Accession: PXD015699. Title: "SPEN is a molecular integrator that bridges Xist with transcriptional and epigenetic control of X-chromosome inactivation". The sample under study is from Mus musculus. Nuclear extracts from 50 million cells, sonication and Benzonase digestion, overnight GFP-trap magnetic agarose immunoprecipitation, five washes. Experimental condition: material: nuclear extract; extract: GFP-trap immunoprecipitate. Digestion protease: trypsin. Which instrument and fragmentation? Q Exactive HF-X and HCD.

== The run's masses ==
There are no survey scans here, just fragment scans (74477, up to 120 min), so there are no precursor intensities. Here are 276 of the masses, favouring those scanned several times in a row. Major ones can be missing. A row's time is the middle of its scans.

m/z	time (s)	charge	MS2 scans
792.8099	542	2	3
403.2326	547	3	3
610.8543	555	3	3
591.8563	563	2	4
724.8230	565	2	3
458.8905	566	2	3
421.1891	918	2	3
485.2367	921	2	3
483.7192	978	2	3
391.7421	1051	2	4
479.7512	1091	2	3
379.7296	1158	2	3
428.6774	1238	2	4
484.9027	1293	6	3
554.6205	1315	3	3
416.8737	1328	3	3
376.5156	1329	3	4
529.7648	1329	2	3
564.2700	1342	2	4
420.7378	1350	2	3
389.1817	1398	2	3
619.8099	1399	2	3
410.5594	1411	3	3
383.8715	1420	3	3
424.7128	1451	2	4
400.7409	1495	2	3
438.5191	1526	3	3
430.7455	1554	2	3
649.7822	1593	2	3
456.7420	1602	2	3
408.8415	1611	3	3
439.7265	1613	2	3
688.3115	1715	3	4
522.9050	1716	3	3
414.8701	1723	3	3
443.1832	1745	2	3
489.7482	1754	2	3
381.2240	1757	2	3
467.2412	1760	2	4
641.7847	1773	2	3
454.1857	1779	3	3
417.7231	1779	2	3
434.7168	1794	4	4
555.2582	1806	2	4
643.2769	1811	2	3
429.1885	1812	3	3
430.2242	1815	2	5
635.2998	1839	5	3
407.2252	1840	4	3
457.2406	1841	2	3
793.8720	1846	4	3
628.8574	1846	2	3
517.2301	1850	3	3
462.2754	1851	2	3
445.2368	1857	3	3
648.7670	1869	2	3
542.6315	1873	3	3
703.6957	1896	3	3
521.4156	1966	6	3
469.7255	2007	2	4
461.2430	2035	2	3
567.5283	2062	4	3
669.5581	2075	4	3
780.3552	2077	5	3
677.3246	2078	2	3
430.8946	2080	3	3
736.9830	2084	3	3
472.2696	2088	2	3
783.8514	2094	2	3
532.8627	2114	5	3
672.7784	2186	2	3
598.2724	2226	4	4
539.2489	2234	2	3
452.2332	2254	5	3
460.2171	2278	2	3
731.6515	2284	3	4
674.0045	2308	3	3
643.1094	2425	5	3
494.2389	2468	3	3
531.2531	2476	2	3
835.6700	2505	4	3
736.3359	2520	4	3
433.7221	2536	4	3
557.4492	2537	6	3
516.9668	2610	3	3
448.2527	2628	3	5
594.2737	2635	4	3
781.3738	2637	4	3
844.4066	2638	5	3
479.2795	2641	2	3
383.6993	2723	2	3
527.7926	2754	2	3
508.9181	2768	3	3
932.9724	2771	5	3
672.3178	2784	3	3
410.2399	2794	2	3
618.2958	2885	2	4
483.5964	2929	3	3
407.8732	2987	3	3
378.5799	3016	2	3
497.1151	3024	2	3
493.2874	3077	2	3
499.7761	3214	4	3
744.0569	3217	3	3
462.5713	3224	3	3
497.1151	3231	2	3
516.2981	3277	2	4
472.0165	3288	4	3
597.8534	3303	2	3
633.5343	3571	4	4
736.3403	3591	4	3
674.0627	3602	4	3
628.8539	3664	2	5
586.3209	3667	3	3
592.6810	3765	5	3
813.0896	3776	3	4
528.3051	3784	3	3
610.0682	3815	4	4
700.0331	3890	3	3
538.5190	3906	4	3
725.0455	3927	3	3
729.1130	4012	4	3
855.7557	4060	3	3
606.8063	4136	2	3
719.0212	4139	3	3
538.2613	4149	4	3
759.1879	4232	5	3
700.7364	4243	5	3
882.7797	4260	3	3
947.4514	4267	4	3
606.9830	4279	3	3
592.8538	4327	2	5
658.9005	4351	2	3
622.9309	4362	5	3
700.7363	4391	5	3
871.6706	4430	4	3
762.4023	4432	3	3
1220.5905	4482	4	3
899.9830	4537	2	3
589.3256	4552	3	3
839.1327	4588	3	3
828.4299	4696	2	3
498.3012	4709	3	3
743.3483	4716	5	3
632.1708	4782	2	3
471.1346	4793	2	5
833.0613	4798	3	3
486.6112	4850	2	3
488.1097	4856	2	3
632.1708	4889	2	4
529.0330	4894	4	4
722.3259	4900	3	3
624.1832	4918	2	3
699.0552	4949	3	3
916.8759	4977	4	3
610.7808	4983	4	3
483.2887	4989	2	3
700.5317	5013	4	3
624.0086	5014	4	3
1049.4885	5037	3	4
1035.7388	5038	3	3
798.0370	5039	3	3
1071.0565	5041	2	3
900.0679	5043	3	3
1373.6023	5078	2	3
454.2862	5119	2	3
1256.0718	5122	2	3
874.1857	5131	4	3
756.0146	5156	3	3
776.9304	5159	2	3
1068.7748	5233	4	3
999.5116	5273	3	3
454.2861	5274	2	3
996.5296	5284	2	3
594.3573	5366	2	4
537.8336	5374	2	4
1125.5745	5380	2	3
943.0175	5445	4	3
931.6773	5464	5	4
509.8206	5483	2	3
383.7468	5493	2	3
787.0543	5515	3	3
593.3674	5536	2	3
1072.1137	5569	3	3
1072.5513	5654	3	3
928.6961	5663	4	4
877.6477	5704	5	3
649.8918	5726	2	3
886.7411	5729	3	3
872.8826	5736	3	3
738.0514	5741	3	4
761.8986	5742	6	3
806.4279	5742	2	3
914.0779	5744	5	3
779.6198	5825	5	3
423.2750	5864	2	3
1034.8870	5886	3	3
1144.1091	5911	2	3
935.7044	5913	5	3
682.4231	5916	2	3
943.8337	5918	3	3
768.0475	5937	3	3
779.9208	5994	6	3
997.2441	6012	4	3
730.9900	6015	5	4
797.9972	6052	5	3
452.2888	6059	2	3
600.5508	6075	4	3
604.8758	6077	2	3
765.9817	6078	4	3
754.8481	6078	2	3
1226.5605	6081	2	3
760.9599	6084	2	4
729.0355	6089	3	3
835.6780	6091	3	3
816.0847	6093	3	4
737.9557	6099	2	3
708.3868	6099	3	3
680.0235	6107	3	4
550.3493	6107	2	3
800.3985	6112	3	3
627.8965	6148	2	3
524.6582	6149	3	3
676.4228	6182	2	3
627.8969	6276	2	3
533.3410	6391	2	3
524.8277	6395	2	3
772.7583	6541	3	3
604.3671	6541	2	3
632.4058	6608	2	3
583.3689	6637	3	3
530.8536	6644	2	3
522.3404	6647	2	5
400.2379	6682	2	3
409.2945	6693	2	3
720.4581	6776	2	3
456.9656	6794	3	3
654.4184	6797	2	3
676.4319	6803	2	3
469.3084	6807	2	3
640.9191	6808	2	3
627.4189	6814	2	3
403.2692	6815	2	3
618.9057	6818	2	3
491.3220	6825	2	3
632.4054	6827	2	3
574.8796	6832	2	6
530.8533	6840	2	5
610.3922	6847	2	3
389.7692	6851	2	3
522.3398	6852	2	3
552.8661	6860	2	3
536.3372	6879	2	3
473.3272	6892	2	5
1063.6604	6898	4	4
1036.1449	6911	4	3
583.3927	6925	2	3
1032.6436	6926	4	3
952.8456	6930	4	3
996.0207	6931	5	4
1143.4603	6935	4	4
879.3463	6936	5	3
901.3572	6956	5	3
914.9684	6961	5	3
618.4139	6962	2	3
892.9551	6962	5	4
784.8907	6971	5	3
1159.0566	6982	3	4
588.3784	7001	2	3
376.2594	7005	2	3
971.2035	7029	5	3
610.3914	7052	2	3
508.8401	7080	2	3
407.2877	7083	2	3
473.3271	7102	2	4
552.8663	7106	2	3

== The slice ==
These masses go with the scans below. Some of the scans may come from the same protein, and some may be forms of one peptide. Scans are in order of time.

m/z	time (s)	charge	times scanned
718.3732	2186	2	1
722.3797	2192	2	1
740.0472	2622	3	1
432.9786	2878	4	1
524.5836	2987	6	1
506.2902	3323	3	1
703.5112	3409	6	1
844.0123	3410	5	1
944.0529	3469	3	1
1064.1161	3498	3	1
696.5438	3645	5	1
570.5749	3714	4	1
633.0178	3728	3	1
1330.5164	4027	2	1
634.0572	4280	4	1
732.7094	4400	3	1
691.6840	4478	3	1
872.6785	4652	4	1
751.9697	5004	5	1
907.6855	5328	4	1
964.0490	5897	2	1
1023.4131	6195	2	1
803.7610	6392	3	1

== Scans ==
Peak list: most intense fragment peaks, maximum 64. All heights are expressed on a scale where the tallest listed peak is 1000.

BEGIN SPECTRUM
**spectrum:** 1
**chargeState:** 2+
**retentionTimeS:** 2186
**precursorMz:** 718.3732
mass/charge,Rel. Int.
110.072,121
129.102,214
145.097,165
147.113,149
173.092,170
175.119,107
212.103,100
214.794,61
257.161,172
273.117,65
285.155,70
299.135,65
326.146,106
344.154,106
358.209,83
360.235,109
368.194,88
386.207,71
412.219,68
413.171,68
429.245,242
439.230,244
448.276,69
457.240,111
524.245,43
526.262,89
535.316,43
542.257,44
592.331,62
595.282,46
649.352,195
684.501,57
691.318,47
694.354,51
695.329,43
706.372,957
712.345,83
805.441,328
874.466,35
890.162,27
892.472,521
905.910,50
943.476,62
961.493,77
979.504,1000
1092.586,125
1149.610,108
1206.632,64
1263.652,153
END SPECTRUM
Labelled peaks:
m/z 147.113: y1 +K
m/z 448.276: y4 +STI
m/z 592.331: y6 +GS
m/z 649.352: y7 +G
m/z 706.372: y8 +G
m/z 805.441: y9 +V
m/z 892.472: y10 +S
m/z 979.504: y11 +S
m/z 1092.586: y12 +L
m/z 1149.610: y13 +G
m/z 1206.632: y14 +G
m/z 1263.652: y15 +G
m/z 173.092: b2 +AT
m/z 344.154: b5 +GGG
m/z 457.240: b6 +L
m/z 129.102: y1-H2O
m/z 874.466: y10-H2O
m/z 961.493: y11-H2O
m/z 212.103: b3-H2O
m/z 326.146: b5-H2O
m/z 439.230: b6-H2O
m/z 526.262: b7-H2O
m/z 145.097: a2
m/z 429.245: a6
m/z 273.117: internal TGGG
m/z 285.155: internal GGGL
Rank 1: ATGGGLSSVGGGSSTIK, very high

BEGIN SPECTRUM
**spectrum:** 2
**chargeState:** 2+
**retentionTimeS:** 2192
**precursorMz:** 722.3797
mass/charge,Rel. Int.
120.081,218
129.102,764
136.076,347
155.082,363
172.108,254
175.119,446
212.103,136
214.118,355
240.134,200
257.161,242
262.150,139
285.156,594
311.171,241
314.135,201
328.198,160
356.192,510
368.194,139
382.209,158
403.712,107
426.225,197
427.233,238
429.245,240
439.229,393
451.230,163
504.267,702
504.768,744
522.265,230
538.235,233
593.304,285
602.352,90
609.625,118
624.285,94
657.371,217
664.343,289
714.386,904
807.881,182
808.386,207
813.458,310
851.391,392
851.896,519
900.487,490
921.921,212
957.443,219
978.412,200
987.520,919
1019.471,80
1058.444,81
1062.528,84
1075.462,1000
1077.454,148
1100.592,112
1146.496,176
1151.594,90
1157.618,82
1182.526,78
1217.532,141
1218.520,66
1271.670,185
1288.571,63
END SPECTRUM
Against scan 1, the neutral mass is about 8.01 Da heavier. Moved by the same mass: that scan's y7 to 657.371, y8 to 714.386, y9 to 813.458, y10 to 900.487, y11 to 987.520.
Labelled peaks:
m/z 657.371: y7
m/z 714.386: y8 +G
m/z 813.458: y9 +V
m/z 900.487: y10 +S
m/z 987.520: y11 +S
m/z 1100.592: y12 +L
m/z 1157.618: y13 +G
m/z 1271.670: y15 +GG
m/z 155.082: b2-H2O
m/z 212.103: b3-H2O
m/z 439.229: b6-H2O
m/z 214.118: internal VGG
m/z 285.156: internal GGGL
Rank 1: ATGGGLSSVGGGSSTIK[Label:13C(6)15N(2)], very high

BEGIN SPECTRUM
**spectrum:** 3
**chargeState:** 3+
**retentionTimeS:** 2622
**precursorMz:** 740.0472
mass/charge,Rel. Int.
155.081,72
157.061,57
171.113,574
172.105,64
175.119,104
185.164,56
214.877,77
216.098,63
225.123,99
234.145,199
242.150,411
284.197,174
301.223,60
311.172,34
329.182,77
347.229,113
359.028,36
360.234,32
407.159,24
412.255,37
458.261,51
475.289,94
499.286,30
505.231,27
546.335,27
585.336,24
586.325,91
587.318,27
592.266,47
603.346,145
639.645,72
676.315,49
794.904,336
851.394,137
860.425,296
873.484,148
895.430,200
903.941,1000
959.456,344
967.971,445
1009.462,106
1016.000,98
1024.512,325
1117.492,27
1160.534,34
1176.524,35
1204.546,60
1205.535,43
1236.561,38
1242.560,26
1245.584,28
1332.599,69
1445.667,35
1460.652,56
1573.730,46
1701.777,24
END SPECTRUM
Labelled peaks:
m/z 234.145: y2 +SK
m/z 347.229: y3 +L
m/z 475.289: y4 +Q
m/z 603.346: y5 +Q
m/z 873.484: y8 +NGV
m/z 794.904: y15++
m/z 860.425: y16++ +M
m/z 903.941: y17++ +S
m/z 967.971: y18++ +Q
m/z 1024.512: y19++ +L
m/z 171.113: b2 +AV
m/z 284.197: b3 +L
m/z 412.255: b4 +Q
m/z 499.286: b5 +S
m/z 458.261: y4-NH3
m/z 585.336: y5-H2O
m/z 586.325: y5-NH3
m/z 895.430: y17-NH3++
m/z 959.456: y18-NH3++
m/z 1016.000: y19-NH3++
m/z 216.098: internal QS
m/z 242.150: internal LQ
m/z 311.172: internal LQS-H2O
m/z 329.182: internal LQS
Rank 1: AVLQSMSGRENATNGVQQLSK, very high

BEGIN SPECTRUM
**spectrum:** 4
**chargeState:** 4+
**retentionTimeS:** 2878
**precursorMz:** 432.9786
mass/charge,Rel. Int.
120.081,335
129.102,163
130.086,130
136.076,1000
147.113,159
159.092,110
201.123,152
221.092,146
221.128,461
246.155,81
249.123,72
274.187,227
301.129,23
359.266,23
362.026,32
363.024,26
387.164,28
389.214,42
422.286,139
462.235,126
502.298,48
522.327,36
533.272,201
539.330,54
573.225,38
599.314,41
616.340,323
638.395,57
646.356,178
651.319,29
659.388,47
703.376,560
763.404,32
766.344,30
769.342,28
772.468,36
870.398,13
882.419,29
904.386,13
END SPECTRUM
Labelled peaks:
m/z 147.113: y1 +K
m/z 359.266: y3 +LV
m/z 522.327: y4 +Y
m/z 659.388: y5 +H
m/z 772.468: y6 +I
m/z 129.102: y1-H2O
m/z 130.086: y1-NH3
m/z 387.164: internal DDR
m/z 136.076: imm(Y)
Rank 1: STDDRGEPVIHYLVK, high
Another precursor seems to contribute: YGLAWEK [z=2] - b2 221.092, y3 462.235, y4 533.272, y5 646.356, y6 703.376

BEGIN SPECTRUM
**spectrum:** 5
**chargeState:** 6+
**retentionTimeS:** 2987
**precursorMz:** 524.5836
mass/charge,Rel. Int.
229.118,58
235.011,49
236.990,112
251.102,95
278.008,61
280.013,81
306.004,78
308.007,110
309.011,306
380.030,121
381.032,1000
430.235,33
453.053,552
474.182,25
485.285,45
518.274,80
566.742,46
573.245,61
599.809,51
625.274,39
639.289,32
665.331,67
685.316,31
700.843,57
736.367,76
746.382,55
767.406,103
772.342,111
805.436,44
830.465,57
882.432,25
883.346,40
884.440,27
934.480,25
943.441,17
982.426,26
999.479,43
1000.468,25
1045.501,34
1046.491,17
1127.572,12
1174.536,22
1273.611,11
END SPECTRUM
Labelled peaks:
m/z 685.316: y5
m/z 884.440: y7 +KA
m/z 999.479: y8 +D
m/z 1127.572: y9 +K
m/z 599.809: y10++ +A
m/z 665.331: y11++ +M
m/z 700.843: y12++ +A
m/z 736.367: y13++ +A
m/z 943.441: y17++
m/z 573.245: b6
Rank 1: VTGEADVEFATHEDAVAAMAKDKANMQHR, high

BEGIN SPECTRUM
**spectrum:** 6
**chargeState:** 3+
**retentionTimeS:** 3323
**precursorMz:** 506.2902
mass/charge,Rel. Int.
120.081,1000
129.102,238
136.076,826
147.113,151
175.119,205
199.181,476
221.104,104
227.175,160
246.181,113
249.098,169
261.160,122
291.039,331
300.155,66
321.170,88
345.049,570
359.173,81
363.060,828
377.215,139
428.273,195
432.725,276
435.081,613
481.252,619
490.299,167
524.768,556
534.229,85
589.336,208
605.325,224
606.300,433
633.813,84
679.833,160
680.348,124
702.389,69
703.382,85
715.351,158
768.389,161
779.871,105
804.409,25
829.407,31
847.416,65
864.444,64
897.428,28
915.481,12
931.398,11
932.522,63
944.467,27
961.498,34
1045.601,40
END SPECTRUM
Labelled peaks:
m/z 147.113: y1 +K
m/z 589.336: y5
m/z 703.382: y6 +N
m/z 932.522: y8 +TK
m/z 1045.601: y9 +L
m/z 702.389: y12++ +LNM
m/z 227.175: b2 +IL
m/z 129.102: y1-H2O
m/z 377.215: y3-H2O
m/z 199.181: a2
m/z 359.173: internal LNM
m/z 120.081: imm(F)
Rank 1: ILNMLTKNPPFTK, very high

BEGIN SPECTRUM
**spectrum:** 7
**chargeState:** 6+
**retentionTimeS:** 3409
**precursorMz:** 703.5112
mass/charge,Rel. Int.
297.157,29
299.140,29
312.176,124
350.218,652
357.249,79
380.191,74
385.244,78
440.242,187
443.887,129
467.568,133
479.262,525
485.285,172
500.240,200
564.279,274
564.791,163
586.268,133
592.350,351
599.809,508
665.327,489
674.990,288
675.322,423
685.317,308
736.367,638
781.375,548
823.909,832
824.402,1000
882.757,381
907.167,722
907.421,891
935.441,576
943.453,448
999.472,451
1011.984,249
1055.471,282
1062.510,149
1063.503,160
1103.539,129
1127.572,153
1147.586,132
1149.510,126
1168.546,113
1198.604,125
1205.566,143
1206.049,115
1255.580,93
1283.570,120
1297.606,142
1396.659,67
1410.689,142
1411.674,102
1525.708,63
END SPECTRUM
Compared with scan 5, this peptide measures about 1073.57 Da heavier. Shared peaks include scan 5's y5, y8, y9, y10++, y11++, y13++ and y17++.
Labelled peaks:
m/z 312.176: y2 +HR
m/z 440.242: y3 +Q
m/z 685.317: y5 +NM
m/z 999.472: y8 +DKA
m/z 500.240: y8++
m/z 1127.572: y9 +K
m/z 1198.604: y10 +A
m/z 599.809: y10++
m/z 665.327: y11++ +M
m/z 443.887: y11+++
m/z 467.568: y12+++ +A
m/z 736.367: y13++ +A
m/z 943.453: y17++
m/z 1011.984: y18++ +H
m/z 674.990: y18+++
m/z 1062.510: y19++ +T
m/z 781.375: y21+++ +FA
m/z 824.402: y22+++ +E
m/z 350.218: b3 +VHI
m/z 479.262: b4 +E
m/z 592.350: b5 +I
m/z 823.909: b16++
m/z 882.757: b25+++
m/z 380.191: internal HIE
m/z 675.322: y18+++ isotope
Rank 1: VHIEIGPDGRVTGEADVEFATHEDAVAAMAKDKANMQHR, very high

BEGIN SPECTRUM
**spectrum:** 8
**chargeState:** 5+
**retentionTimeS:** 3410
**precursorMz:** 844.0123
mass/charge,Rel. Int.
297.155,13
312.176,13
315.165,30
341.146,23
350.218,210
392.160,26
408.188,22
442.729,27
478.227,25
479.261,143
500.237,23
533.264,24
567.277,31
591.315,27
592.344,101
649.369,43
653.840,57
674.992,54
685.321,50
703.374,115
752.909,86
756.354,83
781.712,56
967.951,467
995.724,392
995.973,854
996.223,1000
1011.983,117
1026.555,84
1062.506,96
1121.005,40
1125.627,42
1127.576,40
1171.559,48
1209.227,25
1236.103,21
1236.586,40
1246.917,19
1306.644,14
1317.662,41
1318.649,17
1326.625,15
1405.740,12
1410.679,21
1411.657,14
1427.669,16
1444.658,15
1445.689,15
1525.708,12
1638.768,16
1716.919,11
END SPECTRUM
The same neutral mass as scan 7, in a different charge state and at about the same time. Recurring here: that scan's b5, y2, y5, y8++, y9, y18++, y18+++ and y19++.
Labelled peaks:
m/z 312.176: y2 +HR
m/z 685.321: y5 +NMQ
m/z 756.354: y6 +A
m/z 442.729: y7++ +K
m/z 500.237: y8++ +D
m/z 1127.576: y9 +K
m/z 1011.983: y18++
m/z 674.992: y18+++
m/z 1062.506: y19++ +T
m/z 1171.559: y21++ +FA
m/z 350.218: b3 +VHI
m/z 479.261: b4 +E
m/z 592.344: b5 +I
m/z 649.369: b6 +G
m/z 315.165: internal AKD
Rank 1: VHIEIGPDGRVTGEADVEFATHEDAVAAMAKDKANMQHR, high

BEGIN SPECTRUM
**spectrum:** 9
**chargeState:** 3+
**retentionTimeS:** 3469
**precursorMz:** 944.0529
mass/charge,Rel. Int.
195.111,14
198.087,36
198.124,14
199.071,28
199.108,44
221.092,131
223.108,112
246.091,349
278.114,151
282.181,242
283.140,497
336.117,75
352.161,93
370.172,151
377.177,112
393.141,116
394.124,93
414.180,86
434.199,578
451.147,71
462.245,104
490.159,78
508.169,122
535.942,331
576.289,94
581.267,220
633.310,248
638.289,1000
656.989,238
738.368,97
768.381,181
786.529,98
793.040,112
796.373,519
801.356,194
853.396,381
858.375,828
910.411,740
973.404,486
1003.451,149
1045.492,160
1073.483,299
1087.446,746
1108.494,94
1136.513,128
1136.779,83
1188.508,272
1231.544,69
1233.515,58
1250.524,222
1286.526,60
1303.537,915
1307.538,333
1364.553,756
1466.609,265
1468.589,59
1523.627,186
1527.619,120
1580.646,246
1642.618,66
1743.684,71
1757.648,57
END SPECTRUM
Labelled peaks:
m/z 377.177: y3 +SDR
m/z 434.199: y4 +G
m/z 581.267: y5 +F
m/z 638.289: y6 +G
m/z 801.356: y7 +Y
m/z 858.375: y8 +G
m/z 973.404: y9 +D
m/z 1087.446: y10 +N
m/z 1250.524: y11 +Y
m/z 1307.538: y12 +G
m/z 1364.553: y13 +G
m/z 1527.619: y14 +Y
m/z 1642.618: y15 +D
m/z 1757.648: y16 +D
m/z 462.245: b4
m/z 576.289: b6 +GG
m/z 633.310: b7 +G
m/z 796.373: b8 +Y
m/z 853.396: b9 +G
m/z 910.411: b10 +G
m/z 1073.483: b11 +Y
m/z 1188.508: b12 +D
m/z 1303.537: b13 +D
m/z 1466.609: b14 +Y
m/z 1523.627: b15 +G
m/z 1580.646: b16 +G
m/z 1743.684: b17 +Y
m/z 1286.526: b13-NH3
m/z 768.381: a8
m/z 1045.492: a11
m/z 221.092: internal YG
m/z 278.114: internal YN
m/z 336.117: internal GYD
m/z 393.141: internal YND
m/z 394.124: internal YDD
m/z 451.147: internal GYDD
Rank 1: R[Methyl]GAYGGGYGGYDDYGGYNDGYGFGSDR, very high

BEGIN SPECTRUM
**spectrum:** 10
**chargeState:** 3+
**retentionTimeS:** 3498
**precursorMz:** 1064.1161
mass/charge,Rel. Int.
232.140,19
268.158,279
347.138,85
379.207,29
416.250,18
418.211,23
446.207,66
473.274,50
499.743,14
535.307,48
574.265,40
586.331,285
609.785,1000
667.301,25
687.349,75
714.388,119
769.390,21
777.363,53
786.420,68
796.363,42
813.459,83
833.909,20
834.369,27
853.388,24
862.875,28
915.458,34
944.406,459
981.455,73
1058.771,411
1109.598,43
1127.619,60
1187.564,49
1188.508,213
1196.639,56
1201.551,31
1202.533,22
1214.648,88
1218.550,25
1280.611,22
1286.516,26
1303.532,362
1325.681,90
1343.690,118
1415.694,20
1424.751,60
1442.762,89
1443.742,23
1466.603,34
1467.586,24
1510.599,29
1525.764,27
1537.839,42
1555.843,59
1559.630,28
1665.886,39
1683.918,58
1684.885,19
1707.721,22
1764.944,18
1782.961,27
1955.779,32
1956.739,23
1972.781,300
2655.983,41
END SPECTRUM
Against scan 9, the neutral mass is about 360.19 Da heavier. Recurring here: scan 9's b8, b9, b12, b13 and b14. Moved by the same mass: that scan's y8 to 1218.550 (y11 here).
Labelled peaks:
m/z 232.140: y2 +GR
m/z 379.207: y3 +F
m/z 535.307: y4 +R
m/z 268.158: y4++
m/z 499.743: y9++
m/z 1218.550: y11 +GY
m/z 609.785: y11++
m/z 667.301: y12++ +D
m/z 834.369: y15++ +GYN
m/z 862.875: y16++ +G
m/z 944.406: y17++ +Y
m/z 1510.599: y29++
m/z 796.363: b8
m/z 853.388: b9 +G
m/z 1188.508: b12 +GYD
m/z 1303.532: b13 +D
m/z 1466.603: b14 +Y
m/z 1972.781: b19
m/z 2655.983: b26
m/z 777.363: y7-NH3
m/z 981.455: y9-NH3
m/z 1201.551: y11-NH3
m/z 1707.721: y16-NH3
m/z 1286.516: b13-NH3
m/z 1955.779: b19-NH3
Rank 1: R[Methyl]GAYGGGYGGYDDYGGYNDGYGFGSDRFGR, high

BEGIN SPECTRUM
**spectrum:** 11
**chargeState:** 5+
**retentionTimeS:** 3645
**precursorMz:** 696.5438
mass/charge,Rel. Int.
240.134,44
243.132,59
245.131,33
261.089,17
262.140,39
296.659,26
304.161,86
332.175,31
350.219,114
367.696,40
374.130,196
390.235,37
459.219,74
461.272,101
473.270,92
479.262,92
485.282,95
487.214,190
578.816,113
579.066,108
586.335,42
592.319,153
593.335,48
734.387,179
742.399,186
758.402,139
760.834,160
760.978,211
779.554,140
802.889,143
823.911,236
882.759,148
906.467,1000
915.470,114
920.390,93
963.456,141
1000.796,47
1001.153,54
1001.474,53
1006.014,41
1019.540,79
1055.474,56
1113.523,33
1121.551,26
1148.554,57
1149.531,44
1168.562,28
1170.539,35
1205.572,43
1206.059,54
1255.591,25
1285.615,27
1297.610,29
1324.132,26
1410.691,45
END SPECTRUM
Compared with scan 7, this peptide measures about 737.34 Da lighter. The peaks in common include that scan's b3, b4, b16++ and b25+++. Shifted by that mass, divided by the ion's charge: scan 7's y8 to 262.140 (y2 here), y9 to 390.235 (y3 here), y10 to 461.272 (y4 here), y11++ to 296.659 (y5++ here), y13++ to 367.696 (y7++ here).
Labelled peaks:
m/z 262.140: y2 +DK
m/z 390.235: y3 +K
m/z 461.272: y4 +A
m/z 592.319: y5 +M
m/z 296.659: y5++
m/z 332.175: y6++ +A
m/z 734.387: y7 +A
m/z 367.696: y7++
m/z 1148.554: y11
m/z 1285.615: y12 +H
m/z 802.889: y15++ +FAT
m/z 350.219: b3 +VHI
m/z 479.262: b4 +E
m/z 240.134: b4++
m/z 823.911: b16++
m/z 882.759: b25+++
m/z 1001.474: y19-NH3++
m/z 578.816: b11-NH3++
Rank 1: VHIEIGPDGRVTGEADVEFATHEDAVAAMAKDK, high

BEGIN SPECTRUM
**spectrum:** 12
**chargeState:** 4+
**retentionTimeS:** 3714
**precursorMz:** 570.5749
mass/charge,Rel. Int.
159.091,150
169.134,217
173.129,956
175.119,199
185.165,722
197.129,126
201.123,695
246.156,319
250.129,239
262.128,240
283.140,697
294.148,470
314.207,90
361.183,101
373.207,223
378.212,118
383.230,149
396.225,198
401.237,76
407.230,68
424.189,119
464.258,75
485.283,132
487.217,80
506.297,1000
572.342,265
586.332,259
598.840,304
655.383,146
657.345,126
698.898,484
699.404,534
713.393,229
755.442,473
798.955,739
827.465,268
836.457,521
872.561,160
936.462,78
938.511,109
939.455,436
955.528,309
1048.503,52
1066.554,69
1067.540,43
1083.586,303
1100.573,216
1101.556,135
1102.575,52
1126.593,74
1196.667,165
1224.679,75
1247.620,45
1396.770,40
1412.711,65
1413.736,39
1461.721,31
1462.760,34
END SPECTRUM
Labelled peaks:
m/z 175.119: y1 +R
m/z 1083.586: y10
m/z 201.123: b2 +LS
m/z 314.207: b3 +L
m/z 1196.667: b10
m/z 598.840: b10++
m/z 655.383: b11++ +L
m/z 1066.554: y10-NH3
m/z 173.129: a2
Rank 1: LSLESRRPTRLHSGRSLGTR, high
Another precursor seems to contribute: ISLSILQQQLGRPEK [z=3] - y3 373.207, b4 401.237, y6 699.404, y7 827.465, y8 955.528, y12 1396.770

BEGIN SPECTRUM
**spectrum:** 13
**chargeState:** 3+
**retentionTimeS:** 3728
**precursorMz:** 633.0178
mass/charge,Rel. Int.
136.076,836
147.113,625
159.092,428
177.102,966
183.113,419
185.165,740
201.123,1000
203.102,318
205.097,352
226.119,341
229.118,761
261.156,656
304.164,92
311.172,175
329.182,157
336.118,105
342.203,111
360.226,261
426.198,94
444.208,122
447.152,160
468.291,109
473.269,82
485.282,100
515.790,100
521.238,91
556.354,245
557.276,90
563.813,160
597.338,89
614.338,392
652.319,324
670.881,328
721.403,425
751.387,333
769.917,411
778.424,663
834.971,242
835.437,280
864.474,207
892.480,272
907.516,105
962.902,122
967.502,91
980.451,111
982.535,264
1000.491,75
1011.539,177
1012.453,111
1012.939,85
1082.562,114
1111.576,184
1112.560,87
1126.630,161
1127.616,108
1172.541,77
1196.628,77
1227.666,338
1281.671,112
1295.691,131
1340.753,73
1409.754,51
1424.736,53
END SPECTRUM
Labelled peaks:
m/z 147.113: y1 +K
m/z 261.156: y2 +N
m/z 360.226: y3 +V
m/z 1126.630: y10
m/z 563.813: y10++
m/z 1227.666: y11 +T
m/z 614.338: y11++
m/z 1340.753: y12 +L
m/z 670.881: y12++
m/z 721.403: y13++ +T
m/z 778.424: y14++ +N
m/z 834.971: y15++ +I
m/z 892.480: y16++ +D
m/z 229.118: b2 +LD
m/z 342.203: b3 +I
m/z 769.917: y14-NH3++
m/z 201.123: a2
m/z 311.172: internal INT-H2O
m/z 329.182: internal INT
m/z 444.208: internal DINT
Rank 1: LDINTLTGEERVPVVNK, very high

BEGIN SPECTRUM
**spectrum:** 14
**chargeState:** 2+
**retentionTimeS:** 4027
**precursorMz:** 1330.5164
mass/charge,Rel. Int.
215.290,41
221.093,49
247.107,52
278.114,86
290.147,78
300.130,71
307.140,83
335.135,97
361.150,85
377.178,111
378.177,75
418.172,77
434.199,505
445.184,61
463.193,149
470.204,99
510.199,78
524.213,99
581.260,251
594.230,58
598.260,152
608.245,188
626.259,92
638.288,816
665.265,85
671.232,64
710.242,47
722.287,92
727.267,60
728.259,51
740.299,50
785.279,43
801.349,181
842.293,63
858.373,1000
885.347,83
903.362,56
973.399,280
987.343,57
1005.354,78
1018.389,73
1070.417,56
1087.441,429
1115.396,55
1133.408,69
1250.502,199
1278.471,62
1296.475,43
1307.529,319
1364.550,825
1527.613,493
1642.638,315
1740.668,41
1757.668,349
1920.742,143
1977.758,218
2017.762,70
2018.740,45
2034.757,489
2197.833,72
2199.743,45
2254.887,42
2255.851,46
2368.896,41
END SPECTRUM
Relative to scan 9, this peptide measures about 170.12 Da lighter. The peaks in common include that scan's y9, y10, y11, y12, y13, y14, y15 and y16. Shifted by that mass: scan 9's b7 to 463.193 (b6 here), b8 to 626.259 (b7 here), b10 to 740.299 (b9 here), b11 to 903.362 (b10 here), b12 to 1018.389 (b11 here).
Labelled peaks:
m/z 290.147: y2 +DR
m/z 377.178: y3 +S
m/z 434.199: y4 +G
m/z 638.288: y6 +GF
m/z 801.349: y7 +Y
m/z 858.373: y8 +G
m/z 973.399: y9 +D
m/z 1087.441: y10 +N
m/z 1250.502: y11 +Y
m/z 1307.529: y12 +G
m/z 1364.550: y13 +G
m/z 1527.613: y14 +Y
m/z 1642.638: y15 +D
m/z 1757.668: y16 +D
m/z 1920.742: y17 +Y
m/z 1977.758: y18 +G
m/z 2034.757: y19 +G
m/z 2197.833: y20 +Y
m/z 2368.896: y23 +GGG
m/z 463.193: b6
m/z 626.259: b7 +Y
m/z 740.299: b9 +GG
m/z 903.362: b10 +Y
m/z 1018.389: b11 +D
m/z 1133.408: b12 +D
m/z 1296.475: b13 +Y
m/z 1070.417: y10-NH3
m/z 2017.762: y19-NH3
m/z 445.184: b6-H2O
m/z 608.245: b7-H2O
m/z 665.265: b8-H2O
m/z 722.287: b9-H2O
m/z 885.347: b10-H2O
m/z 1115.396: b12-H2O
m/z 1278.471: b13-H2O
m/z 598.260: a7
m/z 221.093: internal YG
m/z 278.114: internal YN
m/z 335.135: internal GYN
Rank 1: GAYGGGYGGYDDYGGYNDGYGFGSDR, very high

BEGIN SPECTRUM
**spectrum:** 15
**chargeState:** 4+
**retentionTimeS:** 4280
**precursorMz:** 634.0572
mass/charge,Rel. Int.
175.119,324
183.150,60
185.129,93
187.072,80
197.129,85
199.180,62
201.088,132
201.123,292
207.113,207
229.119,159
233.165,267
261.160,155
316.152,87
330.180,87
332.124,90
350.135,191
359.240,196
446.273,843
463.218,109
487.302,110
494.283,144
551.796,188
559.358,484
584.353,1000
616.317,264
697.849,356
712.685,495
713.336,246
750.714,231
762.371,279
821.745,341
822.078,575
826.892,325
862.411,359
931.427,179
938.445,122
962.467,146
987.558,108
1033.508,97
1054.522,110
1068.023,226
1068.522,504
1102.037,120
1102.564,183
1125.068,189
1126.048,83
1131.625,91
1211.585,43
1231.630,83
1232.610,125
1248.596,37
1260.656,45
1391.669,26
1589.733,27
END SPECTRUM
Labelled peaks:
m/z 175.119: y1 +R
m/z 487.302: y4 +PKS
m/z 584.353: y5 +P
m/z 987.558: y9
m/z 494.283: y9++
m/z 551.796: y10++ +D
m/z 1231.630: y11 +E
m/z 616.317: y11++
m/z 697.849: y12++ +Y
m/z 762.371: y13++ +E
m/z 826.892: y14++ +E
m/z 862.411: y15++ +A
m/z 962.467: y17++ +SL
m/z 350.135: b3 +FSD
m/z 463.218: b4 +L
m/z 332.124: b3-H2O
m/z 207.113: a2
m/z 316.152: internal SDL
Rank 1: FSDLFSLAEEYEDSSTKPPKSR, very high

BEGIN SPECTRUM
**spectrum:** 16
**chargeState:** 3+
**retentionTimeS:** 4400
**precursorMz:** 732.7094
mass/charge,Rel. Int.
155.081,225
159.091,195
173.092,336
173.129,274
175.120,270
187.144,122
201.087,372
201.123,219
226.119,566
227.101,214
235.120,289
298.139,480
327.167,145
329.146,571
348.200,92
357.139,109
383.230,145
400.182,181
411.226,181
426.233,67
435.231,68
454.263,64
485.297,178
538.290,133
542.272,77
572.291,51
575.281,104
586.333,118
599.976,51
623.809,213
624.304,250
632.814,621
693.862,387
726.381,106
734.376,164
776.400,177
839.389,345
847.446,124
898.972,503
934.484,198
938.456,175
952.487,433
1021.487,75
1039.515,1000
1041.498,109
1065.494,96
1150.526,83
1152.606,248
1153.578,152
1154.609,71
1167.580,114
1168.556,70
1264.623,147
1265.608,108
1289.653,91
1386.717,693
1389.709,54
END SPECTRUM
Labelled peaks:
m/z 175.120: y1 +R
m/z 542.272: y4 +GYF
m/z 952.487: y8
m/z 1039.515: y9 +S
m/z 1152.606: y10 +L
m/z 1289.653: y11 +H
m/z 1386.717: y12 +P
m/z 693.862: y12++
m/z 898.972: y16++
m/z 934.484: y17++ +A
m/z 201.087: b2 +AE
m/z 329.146: b3 +Q
m/z 400.182: b4 +A
m/z 173.092: a2
m/z 173.129: internal LS-CO
m/z 201.123: internal LS
m/z 227.101: internal PE
m/z 235.120: internal PH
m/z 298.139: internal APE
m/z 348.200: internal LPH
m/z 411.226: internal PEAL
Rank 1: AEQAPEALPHLSPEALGYFR, very high

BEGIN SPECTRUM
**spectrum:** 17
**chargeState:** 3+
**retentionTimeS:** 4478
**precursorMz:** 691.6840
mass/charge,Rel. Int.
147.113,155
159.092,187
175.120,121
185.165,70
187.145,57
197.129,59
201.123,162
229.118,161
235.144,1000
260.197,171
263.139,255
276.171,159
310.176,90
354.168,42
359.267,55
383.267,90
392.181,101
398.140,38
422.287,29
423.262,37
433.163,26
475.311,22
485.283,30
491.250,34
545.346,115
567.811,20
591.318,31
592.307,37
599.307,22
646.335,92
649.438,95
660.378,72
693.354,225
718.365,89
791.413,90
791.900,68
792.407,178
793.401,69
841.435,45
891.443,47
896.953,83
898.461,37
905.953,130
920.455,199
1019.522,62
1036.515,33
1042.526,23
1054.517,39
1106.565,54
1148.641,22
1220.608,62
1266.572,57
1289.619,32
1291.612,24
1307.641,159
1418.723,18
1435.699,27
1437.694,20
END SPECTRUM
Labelled peaks:
m/z 147.113: y1 +K
m/z 260.197: y2 +L
m/z 359.267: y3 +V
m/z 545.346: y4 +W
m/z 660.378: y5 +D
m/z 791.413: y6 +M
m/z 920.455: y7 +E
m/z 1019.522: y8 +V
m/z 1106.565: y9 +S
m/z 1220.608: y10 +N
m/z 1307.641: y11 +S
m/z 718.365: y12++ +K
m/z 791.900: y13++ +F
m/z 841.435: y14++ +V
m/z 905.953: y15++ +E
m/z 263.139: b2 +YV
m/z 392.181: b3 +E
m/z 491.250: b4 +V
m/z 1054.517: b9
m/z 1289.619: y11-H2O
m/z 896.953: y15-H2O++
m/z 1036.515: b9-H2O
m/z 235.144: a2
m/z 201.123: internal VE-CO
m/z 229.118: internal VE
m/z 276.171: internal FK
m/z 159.092: imm(W)
Rank 1: YVEVFKSNSVEMDWVLK, very high

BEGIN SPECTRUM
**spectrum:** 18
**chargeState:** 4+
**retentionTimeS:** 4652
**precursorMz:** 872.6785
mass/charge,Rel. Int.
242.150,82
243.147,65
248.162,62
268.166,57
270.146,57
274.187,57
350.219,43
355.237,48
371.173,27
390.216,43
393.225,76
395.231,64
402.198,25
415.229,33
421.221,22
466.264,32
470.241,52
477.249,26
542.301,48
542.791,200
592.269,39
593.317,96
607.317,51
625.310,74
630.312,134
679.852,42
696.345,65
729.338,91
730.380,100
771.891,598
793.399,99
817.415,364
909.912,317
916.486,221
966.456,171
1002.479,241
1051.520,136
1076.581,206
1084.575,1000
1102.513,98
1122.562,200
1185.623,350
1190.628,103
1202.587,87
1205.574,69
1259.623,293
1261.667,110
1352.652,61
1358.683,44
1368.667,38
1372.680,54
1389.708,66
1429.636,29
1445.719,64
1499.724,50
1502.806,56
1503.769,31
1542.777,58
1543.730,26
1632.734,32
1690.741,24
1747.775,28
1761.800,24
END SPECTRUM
Labelled peaks:
m/z 274.187: y2 +VR
m/z 730.380: y6
m/z 817.415: y7 +S
m/z 916.486: y8 +V
m/z 1084.575: y10 +PA
m/z 542.791: y10++
m/z 1185.623: y11 +T
m/z 593.317: y11++
m/z 243.147: b2 +NK
m/z 390.216: b3 +F
m/z 477.249: b4 +S
m/z 592.269: b5 +D
m/z 1632.734: b13
m/z 1747.775: b14 +D
m/z 909.912: b15++ +A
m/z 966.456: b16++ +L
m/z 1102.513: b19++ +ANS
m/z 1202.587: b21++ +VT
m/z 268.166: internal PAV
m/z 270.146: internal TPA
m/z 402.198: internal NSVT
Rank 1: NKFSDNYYRAEMIDALANSVTPAVSVNNEVR, very high

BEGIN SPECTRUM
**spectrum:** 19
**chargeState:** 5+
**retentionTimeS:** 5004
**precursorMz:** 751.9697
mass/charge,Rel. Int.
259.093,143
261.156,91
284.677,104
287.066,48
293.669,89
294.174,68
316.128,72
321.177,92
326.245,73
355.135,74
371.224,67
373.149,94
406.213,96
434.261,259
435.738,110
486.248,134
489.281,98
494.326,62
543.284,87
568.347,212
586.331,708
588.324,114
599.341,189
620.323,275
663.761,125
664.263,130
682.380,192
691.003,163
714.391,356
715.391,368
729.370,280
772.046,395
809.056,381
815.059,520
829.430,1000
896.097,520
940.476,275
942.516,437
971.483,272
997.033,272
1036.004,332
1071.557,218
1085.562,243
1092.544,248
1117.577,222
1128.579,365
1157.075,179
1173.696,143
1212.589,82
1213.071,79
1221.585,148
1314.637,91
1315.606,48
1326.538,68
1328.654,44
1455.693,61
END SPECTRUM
Labelled peaks:
m/z 321.177: y3 +SSK
m/z 434.261: y4 +L
m/z 620.323: y6 +AD
m/z 435.738: y8++ +HI
m/z 1085.562: y10 +SQ
m/z 543.284: y10++
m/z 971.483: y17++
m/z 1036.004: y18++ +E
m/z 691.003: y18+++
m/z 1092.544: y19++ +L
m/z 1157.075: y20++ +E
m/z 1221.585: y21++ +E
m/z 599.341: b5
m/z 829.430: b7 +TE
m/z 942.516: b8 +L
m/z 1071.557: b9 +E
m/z 1128.579: b10 +G
m/z 1212.589: y21-H2O++
m/z 1213.071: y21-NH3++
m/z 1455.693: y25-NH3++
m/z 682.380: b6-H2O
m/z 406.213: b7-H2O++
m/z 259.093: internal EE
m/z 316.128: internal WE
m/z 373.149: internal EGW
Rank 1: KIEDLTELEGWEELEDNEKEQISQHIADLSSK, very high

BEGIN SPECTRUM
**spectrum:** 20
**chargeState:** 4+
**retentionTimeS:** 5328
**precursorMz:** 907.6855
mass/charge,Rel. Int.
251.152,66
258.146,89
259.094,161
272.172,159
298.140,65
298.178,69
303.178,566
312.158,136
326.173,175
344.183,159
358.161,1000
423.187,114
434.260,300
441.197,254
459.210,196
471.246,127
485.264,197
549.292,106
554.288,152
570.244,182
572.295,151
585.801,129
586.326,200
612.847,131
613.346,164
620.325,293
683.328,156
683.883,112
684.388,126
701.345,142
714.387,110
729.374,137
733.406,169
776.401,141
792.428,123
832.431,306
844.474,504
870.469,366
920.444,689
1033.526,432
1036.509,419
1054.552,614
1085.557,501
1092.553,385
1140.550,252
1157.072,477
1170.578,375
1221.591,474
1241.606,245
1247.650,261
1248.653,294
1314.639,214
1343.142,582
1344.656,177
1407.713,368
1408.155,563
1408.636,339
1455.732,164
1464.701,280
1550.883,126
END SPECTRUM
Compared with scan 19, this peptide measures about 128.10 Da lighter. Recurring here: scan 19's y4, y6, y10, y19++, y20++ and y21++. Moved by the same mass: scan 19's b5 to 471.246 (b4 here), b7 to 701.345 (b6 here).
Labelled peaks:
m/z 434.260: y4
m/z 549.292: y5 +D
m/z 620.325: y6 +A
m/z 733.406: y7 +I
m/z 870.469: y8 +H
m/z 1085.557: y10 +SQ
m/z 1455.732: y13 +EQI
m/z 792.428: y14++ +K
m/z 1092.553: y19++
m/z 1157.072: y20++ +E
m/z 1221.591: y21++ +E
m/z 1314.639: y22++ +W
m/z 1343.142: y23++ +G
m/z 358.161: b3 +IED
m/z 471.246: b4 +L
m/z 572.295: b5 +T
m/z 701.345: b6 +E
m/z 554.288: b5-H2O
m/z 683.328: b6-H2O
m/z 326.173: internal LTE-H2O
m/z 344.183: internal LTE
m/z 459.210: internal EDLT
Rank 1: IEDLTELEGWEELEDNEKEQISQHIADLSSK, very high
Another precursor seems to contribute: LIEEKGAVEALAAALAHISGATSVDQR [z=3] - y2 303.178, b4 485.264, y9 920.444, y10 1033.526, b16 1550.883

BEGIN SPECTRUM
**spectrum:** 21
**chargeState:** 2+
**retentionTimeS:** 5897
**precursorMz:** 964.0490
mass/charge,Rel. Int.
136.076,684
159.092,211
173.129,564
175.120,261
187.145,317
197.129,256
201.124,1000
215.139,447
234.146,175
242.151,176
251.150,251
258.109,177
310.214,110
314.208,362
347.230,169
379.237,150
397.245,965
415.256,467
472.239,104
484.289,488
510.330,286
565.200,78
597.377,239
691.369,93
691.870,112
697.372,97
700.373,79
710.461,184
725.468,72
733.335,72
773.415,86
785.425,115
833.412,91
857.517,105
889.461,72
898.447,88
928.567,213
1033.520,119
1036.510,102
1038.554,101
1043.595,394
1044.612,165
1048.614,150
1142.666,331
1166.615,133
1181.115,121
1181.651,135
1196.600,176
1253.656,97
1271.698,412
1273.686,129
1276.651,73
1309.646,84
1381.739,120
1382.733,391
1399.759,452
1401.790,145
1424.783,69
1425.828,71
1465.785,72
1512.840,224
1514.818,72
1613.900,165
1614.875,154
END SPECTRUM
Labelled peaks:
m/z 234.146: y2 +SK
m/z 347.230: y3 +L
m/z 484.289: y4 +H
m/z 597.377: y5 +L
m/z 710.461: y6 +L
m/z 857.517: y7 +F
m/z 928.567: y8 +A
m/z 1043.595: y9 +D
m/z 1142.666: y10 +V
m/z 1271.698: y11 +E
m/z 1399.759: y12 +Q
m/z 700.373: y12++
m/z 1512.840: y13 +I
m/z 1613.900: y14 +T
m/z 201.124: b2 +SL
m/z 314.208: b3 +L
m/z 415.256: b4 +T
m/z 785.425: b7 +IQE
m/z 1381.739: y12-H2O
m/z 1382.733: y12-NH3
m/z 691.369: y12-H2O++
m/z 691.870: y12-NH3++
m/z 397.245: b4-H2O
m/z 510.330: b5-H2O
m/z 173.129: a2
m/z 187.145: internal LT-CO
m/z 197.129: internal LT-H2O
m/z 215.139: internal LT
m/z 242.151: internal IQ
m/z 251.150: internal LH
m/z 258.109: internal QE
m/z 472.239: internal TIQE
Rank 1: SLLTIQEVDAFLLHLSK, very high

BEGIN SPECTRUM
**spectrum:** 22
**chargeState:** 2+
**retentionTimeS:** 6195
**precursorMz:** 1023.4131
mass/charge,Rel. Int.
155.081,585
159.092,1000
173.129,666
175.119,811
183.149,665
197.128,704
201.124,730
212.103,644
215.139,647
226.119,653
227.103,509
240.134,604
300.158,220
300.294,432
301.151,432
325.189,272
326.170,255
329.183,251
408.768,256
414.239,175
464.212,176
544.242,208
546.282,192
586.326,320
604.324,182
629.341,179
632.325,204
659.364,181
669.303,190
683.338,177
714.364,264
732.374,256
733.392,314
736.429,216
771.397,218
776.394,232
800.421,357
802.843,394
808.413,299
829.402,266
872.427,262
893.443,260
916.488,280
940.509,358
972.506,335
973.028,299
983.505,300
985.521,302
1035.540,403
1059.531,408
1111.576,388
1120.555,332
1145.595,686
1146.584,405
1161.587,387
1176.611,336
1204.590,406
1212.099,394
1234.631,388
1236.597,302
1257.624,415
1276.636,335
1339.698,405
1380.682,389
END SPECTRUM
Labelled peaks: -
Rank 1: unidentified

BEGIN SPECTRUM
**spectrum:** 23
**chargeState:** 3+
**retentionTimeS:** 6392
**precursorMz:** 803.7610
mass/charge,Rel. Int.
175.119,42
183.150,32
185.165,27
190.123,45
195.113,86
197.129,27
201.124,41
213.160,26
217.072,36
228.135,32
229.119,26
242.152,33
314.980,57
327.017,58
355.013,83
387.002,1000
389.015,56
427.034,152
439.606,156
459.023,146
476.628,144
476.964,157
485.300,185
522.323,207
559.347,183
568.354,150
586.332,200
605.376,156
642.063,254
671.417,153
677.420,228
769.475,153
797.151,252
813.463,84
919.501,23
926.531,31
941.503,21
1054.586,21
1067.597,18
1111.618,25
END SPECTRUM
Labelled peaks: -
Rank 1: not identified

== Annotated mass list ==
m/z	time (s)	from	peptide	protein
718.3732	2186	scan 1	ATGGGLSSVGGGSSTIK	KRT6B of Homo sapiens (or a close relative), a contaminant
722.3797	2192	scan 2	ATGGGLSSVGGGSSTIK[Label:13C(6)15N(2)]	KRT6B of Homo sapiens (or a close relative), a contaminant
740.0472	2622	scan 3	AVLQSMSGRENATNGVQQLSK	Chd7
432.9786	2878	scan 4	STDDRGEPVIHYLVK	Chd7
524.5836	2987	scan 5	VTGEADVEFATHEDAVAAMAKDKANMQHR	Hnrnph2
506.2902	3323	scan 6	ILNMLTKNPPFTK	Taf2
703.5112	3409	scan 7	VHIEIGPDGRVTGEADVEFATHEDAVAAMAKDKANMQHR	Hnrnph2
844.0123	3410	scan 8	VHIEIGPDGRVTGEADVEFATHEDAVAAMAKDKANMQHR	Hnrnph2
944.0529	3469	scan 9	R[Methyl]GAYGGGYGGYDDYGGYNDGYGFGSDR	Hnrnph2
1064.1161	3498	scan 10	R[Methyl]GAYGGGYGGYDDYGGYNDGYGFGSDRFGR	Hnrnph2
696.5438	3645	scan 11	VHIEIGPDGRVTGEADVEFATHEDAVAAMAKDK	Hnrnph2
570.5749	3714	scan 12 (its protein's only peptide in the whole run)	LSLESRRPTRLHSGRSLGTR	Uncharacterized protein (Q8C4W7) (rests on one peptide)
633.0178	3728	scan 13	LDINTLTGEERVPVVNK	Chd7
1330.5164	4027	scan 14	GAYGGGYGGYDDYGGYNDGYGFGSDR	Hnrnph2
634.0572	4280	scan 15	FSDLFSLAEEYEDSSTKPPKSR	Ints3
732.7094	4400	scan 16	AEQAPEALPHLSPEALGYFR	Nop9
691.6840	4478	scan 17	YVEVFKSNSVEMDWVLK	Hnrnph2
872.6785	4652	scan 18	NKFSDNYYRAEMIDALANSVTPAVSVNNEVR	Taf2
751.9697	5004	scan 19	KIEDLTELEGWEELEDNEKEQISQHIADLSSK	Lig3
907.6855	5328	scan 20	IEDLTELEGWEELEDNEKEQISQHIADLSSK	Lig3
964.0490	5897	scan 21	SLLTIQEVDAFLLHLSK	Lig3
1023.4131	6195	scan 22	unknown	-
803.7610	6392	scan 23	unknown	-

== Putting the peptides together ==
- Scans 3, 4 and 13: 3 peptides of Chromodomain-helicase-DNA-binding protein 7 (Chd7, A2AJK6). These scans cover residues 883-897, 1427-1447 and 2625-2641 of its 2986 residues.
- Scans 5, 7, 8, 9, 10, 11, 14 and 17: 7 peptides of Heterogeneous nuclear ribonucleoprotein H2 (Hnrnph2, P70333). These scans cover residues 82-98, 233-262 and 317-355 of its 449 residues.
- Scans 6 and 18: 2 peptides of Transcription initiation factor TFIID subunit 2 (Taf2, Q8C176). These scans cover residues 777-807 and 916-928 of its 1104 residues.
- Scans 19, 20 and 21: 3 peptides of DNA ligase 3 (Lig3, P97386). These scans cover residues 157-188 and 375-391 of its 1015 residues.